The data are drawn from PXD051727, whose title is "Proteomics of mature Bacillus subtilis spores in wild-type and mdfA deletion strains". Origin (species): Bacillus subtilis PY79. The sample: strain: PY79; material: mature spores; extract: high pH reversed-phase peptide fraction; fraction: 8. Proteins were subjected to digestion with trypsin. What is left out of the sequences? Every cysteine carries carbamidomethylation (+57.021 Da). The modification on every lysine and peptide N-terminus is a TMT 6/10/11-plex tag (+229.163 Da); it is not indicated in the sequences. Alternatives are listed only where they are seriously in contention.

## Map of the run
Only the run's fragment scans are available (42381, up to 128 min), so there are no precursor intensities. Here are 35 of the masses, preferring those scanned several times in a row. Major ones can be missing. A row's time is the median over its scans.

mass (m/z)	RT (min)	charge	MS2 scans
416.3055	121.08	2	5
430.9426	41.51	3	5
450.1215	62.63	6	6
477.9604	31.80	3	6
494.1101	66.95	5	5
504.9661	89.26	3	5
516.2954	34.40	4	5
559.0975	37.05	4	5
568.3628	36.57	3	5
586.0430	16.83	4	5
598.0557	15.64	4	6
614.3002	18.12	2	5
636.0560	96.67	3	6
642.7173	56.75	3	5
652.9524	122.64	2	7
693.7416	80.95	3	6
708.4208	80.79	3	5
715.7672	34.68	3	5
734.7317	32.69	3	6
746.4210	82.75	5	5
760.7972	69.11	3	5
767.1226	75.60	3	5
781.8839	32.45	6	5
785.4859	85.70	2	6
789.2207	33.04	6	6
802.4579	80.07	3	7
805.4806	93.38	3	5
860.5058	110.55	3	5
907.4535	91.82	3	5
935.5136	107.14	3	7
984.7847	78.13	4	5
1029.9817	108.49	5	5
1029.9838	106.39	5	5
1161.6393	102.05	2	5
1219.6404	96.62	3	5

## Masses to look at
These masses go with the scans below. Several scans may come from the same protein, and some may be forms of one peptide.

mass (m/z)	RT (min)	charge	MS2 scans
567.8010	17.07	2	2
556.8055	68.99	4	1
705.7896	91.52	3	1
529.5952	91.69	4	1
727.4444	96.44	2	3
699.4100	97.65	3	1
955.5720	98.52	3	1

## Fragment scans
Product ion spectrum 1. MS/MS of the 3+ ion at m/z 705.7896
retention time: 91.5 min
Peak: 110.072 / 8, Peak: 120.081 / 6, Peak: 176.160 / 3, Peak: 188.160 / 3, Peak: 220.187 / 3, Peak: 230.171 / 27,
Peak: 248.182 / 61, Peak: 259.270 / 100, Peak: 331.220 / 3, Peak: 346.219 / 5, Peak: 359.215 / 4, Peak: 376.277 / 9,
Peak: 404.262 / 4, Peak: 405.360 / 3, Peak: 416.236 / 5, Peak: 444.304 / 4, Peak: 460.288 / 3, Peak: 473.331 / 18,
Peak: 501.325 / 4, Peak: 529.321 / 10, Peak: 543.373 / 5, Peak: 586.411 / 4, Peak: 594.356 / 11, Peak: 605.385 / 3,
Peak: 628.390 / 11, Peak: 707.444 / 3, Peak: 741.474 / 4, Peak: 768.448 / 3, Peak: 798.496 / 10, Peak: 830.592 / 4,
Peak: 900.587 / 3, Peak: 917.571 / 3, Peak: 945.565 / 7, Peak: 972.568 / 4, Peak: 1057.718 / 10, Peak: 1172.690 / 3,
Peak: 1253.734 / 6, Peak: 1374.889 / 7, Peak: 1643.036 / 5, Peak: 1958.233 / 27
Best hit: EGIVLGFIGGIKPK (0.99)
From: Putative teichuronic acid biosynthesis glycosyltransferase TuaH (tuaH, O32267)
Assigned peaks: 376.277 = y1; 473.331 = y2; 830.592 = y3; 1057.718 = y6; 1374.889 = y9; 359.215 = b1; 416.236 = b2; 529.321 = b3; 628.390 = b4; 741.474 = b5; 798.496 = b6; 945.565 = b7; 1172.690 = b10; 1643.036 = b12; 331.220 = a1; 501.325 = a3; 917.571 = a7; 120.081 = imm. F; 230.171 = tag ion

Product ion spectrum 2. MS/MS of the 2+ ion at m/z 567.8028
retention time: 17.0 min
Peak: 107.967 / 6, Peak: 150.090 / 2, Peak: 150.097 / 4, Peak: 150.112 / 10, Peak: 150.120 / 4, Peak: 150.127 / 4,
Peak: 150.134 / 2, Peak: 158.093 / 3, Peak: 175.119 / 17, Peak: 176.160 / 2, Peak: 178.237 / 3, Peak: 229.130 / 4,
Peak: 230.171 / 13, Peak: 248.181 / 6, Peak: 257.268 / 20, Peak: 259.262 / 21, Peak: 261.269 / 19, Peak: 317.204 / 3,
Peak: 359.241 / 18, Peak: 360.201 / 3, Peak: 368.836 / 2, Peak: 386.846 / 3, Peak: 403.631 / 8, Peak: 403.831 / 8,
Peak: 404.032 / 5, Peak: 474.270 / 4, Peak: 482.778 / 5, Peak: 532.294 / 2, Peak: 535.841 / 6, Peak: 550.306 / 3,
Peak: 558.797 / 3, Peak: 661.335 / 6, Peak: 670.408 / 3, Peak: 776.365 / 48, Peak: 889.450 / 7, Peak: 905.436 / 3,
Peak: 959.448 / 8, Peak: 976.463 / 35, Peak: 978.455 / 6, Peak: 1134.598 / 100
Best hit: SGTGEDIAR (0.99)
From: Putative oxidoreductase YtkK (ytkK, O34308)
Assigned peaks: 175.119 = y1; 359.241 = y3; 474.270 = y4; 317.204 = b1; 532.294 = b4; 661.335 = b5; 776.365 = b6; 889.450 = b7; 158.093 = y1-NH3; 229.130 = y2-NH3; 558.797 = precursor-H2O^2+; 1134.598 = precursor; 230.171 = tag ion

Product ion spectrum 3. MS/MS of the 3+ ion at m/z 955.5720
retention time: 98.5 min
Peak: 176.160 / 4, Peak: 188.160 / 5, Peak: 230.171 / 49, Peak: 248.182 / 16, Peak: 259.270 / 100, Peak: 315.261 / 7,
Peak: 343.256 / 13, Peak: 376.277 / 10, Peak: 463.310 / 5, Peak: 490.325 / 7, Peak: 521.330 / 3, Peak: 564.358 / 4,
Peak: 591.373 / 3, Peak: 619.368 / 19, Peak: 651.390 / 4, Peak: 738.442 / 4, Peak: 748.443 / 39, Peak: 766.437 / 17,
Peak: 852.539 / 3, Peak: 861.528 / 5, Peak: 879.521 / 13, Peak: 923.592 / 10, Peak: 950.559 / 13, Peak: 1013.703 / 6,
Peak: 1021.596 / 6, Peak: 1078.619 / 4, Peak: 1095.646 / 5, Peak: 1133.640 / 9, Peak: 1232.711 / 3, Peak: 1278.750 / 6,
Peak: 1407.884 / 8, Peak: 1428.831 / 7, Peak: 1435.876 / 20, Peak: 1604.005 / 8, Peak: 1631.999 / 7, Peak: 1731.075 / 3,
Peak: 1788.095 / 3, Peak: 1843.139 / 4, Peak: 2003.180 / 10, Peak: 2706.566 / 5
Best hit: LFEFLAAGKPVVGTNLPSTSK picked at isotope +1 (0.99)
From: Putative teichuronic acid biosynthesis glycosyltransferase TuaH (tuaH, O32267)
Assigned peaks: 376.277 = y1; 463.310 = y2; 564.358 = y3; 651.390 = y4; 748.443 = y5; 861.528 = y6; 1133.640 = y9; 1232.711 = y10; 1428.831 = y12; 343.256 = b1; 490.325 = b2; 619.368 = b3; 766.437 = b4; 879.521 = b5; 950.559 = b6; 1021.596 = b7; 1078.619 = b8; 1435.876 = b9; 1631.999 = b11; 1731.075 = b12; 1788.095 = b13; 2003.180 = b15; 315.261 = a1; 591.373 = a3; 738.442 = a4; 1407.884 = a9; 1604.005 = a11; 230.171 = tag ion

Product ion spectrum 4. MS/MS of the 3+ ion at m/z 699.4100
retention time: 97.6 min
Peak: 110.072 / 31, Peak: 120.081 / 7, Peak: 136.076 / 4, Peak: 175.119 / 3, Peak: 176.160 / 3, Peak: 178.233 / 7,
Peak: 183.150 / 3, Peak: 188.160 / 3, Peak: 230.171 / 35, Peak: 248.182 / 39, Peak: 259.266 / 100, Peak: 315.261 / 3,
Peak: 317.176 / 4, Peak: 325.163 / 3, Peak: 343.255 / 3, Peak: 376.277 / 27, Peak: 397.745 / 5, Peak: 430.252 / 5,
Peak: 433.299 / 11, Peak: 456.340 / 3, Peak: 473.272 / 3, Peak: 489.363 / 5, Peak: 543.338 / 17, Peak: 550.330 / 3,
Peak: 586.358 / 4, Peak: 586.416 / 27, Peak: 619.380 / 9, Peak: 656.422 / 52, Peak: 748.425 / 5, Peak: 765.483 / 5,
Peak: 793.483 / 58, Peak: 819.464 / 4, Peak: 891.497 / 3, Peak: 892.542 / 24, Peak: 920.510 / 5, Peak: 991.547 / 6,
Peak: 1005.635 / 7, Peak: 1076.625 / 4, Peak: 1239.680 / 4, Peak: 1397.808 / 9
Best hit: EAIIHVIVATAEWGK picked at isotope +1 (0.90)
From: Putative teichuronic acid biosynthesis glycosyltransferase TuaH (tuaH, O32267)
Assigned peaks: 376.277 = y1; 433.299 = y2; 619.380 = y3; 748.425 = y4; 819.464 = y5; 920.510 = y6; 991.547 = y7; 430.252 = b2; 543.338 = b3; 656.422 = b4; 793.483 = b5; 1005.635 = b7; 765.483 = a5; 110.072 = imm. H; 230.171 = tag ion

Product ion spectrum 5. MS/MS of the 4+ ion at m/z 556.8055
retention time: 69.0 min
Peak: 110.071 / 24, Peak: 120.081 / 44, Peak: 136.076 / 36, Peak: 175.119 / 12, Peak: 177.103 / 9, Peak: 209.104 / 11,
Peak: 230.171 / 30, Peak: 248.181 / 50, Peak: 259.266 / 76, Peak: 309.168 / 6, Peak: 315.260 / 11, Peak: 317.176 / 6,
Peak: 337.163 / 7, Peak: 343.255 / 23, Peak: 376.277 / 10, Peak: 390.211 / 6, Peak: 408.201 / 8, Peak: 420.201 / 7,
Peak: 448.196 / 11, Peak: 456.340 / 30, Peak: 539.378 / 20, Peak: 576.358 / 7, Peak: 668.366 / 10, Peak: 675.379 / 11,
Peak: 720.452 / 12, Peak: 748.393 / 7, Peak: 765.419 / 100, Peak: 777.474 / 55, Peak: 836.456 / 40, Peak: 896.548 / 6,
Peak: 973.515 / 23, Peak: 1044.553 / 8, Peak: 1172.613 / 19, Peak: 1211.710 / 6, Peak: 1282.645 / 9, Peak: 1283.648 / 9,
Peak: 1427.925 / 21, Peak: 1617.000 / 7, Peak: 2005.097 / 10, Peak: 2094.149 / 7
Best hit: IITYGFQGAAHAPGWLHR (0.99)
From: Putative oxidoreductase YtkK (ytkK, O34308)
Assigned peaks: 175.119 = y1; 668.366 = y5; 765.419 = y6; 836.456 = y7; 973.515 = y8; 1044.553 = y9; 1172.613 = y11; 343.255 = b1; 456.340 = b2; 720.452 = b4; 777.474 = b5; 748.393 = y6-NH3; 1283.648 = y12-NH3; 539.378 = b3-H2O; 315.260 = a1; 209.104 = internal-AH; 337.163 = internal-GAAH; 110.071 = imm. H; 120.081 = imm. F; 136.076 = imm. Y; 230.171 = tag ion

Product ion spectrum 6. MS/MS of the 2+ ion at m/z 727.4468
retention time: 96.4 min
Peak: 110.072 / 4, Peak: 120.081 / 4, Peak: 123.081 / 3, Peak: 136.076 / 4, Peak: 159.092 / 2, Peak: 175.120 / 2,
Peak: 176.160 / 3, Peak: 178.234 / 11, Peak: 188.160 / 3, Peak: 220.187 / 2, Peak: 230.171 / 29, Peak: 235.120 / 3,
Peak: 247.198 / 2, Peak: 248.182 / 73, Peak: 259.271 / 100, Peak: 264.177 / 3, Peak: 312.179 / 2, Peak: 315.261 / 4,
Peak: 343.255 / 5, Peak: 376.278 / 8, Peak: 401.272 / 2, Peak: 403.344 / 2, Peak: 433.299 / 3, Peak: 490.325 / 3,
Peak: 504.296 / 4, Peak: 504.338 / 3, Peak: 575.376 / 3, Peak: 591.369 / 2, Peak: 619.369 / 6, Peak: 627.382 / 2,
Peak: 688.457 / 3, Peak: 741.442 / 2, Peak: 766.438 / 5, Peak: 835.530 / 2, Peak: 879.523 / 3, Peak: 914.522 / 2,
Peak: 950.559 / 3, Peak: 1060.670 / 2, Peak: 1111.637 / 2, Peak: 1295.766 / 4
Best hit: LFEFLAAGK (0.99)
From: Putative teichuronic acid biosynthesis glycosyltransferase TuaH (tuaH, O32267)
Assigned peaks: 376.278 = y1; 433.299 = y2; 504.338 = y3; 575.376 = y4; 688.457 = y5; 835.530 = y6; 1111.637 = y8; 343.255 = b1; 490.325 = b2; 619.369 = b3; 766.438 = b4; 879.523 = b5; 950.559 = b6; 315.261 = a1; 591.369 = a3; 120.081 = imm. F; 230.171 = tag ion

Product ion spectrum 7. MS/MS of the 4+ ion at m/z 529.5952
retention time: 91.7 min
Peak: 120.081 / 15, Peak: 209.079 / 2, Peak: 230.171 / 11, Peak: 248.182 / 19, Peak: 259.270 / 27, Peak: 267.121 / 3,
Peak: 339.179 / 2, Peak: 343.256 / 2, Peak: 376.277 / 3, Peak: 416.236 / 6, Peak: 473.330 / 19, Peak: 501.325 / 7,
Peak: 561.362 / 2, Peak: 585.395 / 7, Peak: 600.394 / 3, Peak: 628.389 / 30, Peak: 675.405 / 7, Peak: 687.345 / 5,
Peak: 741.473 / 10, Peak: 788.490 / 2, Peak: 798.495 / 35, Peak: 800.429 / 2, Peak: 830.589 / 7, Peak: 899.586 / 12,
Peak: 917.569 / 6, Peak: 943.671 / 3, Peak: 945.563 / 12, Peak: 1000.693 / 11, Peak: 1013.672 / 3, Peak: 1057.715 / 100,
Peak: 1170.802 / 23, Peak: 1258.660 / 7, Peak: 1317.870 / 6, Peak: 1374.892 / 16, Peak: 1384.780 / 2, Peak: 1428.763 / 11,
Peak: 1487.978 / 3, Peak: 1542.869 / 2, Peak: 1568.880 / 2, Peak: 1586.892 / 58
Same neutral mass as scan 1, in a different charge state and at about the same time. Shared peaks include scan 1's b5, b6, b7, y1, y2, y3, y6 and y9.
Best hit: EGIVLGFIGGIKPK (0.99)
From: Putative teichuronic acid biosynthesis glycosyltransferase TuaH (tuaH, O32267)
Assigned peaks: 376.277 = y1; 473.330 = y2; 830.589 = y3; 943.671 = y4; 1000.693 = y5; 1057.715 = y6; 1170.802 = y7; 1317.870 = y8; 1374.892 = y9; 1487.978 = y10; 416.236 = b2; 628.389 = b4; 741.473 = b5; 798.495 = b6; 945.563 = b7; 501.325 = a3; 600.394 = a4; 917.569 = a7; 585.395 = internal-GGIK; 120.081 = imm. F; 230.171 = tag ion

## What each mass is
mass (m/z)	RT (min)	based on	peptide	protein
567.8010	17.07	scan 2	SGTGEDIAR	ytkK
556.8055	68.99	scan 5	IITYGFQGAAHAPGWLHR	ytkK
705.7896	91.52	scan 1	EGIVLGFIGGIKPK	tuaH
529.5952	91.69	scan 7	EGIVLGFIGGIKPK	tuaH
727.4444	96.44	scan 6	LFEFLAAGK	tuaH
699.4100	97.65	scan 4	EAIIHVIVATAEWGK picked at isotope +1	tuaH
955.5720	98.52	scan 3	LFEFLAAGKPVVGTNLPSTSK picked at isotope +1	tuaH

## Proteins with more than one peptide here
- Scans 1, 3, 4, 6 and 7: 4 peptides of Putative teichuronic acid biosynthesis glycosyltransferase TuaH (tuaH, O32267). These scans cover residues 5-19, 220-233 and 313-333 of its 397 residues.
- Scans 2 and 5: 2 peptides of Putative oxidoreductase YtkK (ytkK, O34308). These scans cover residues 135-152 and 214-222 of its 255 residues.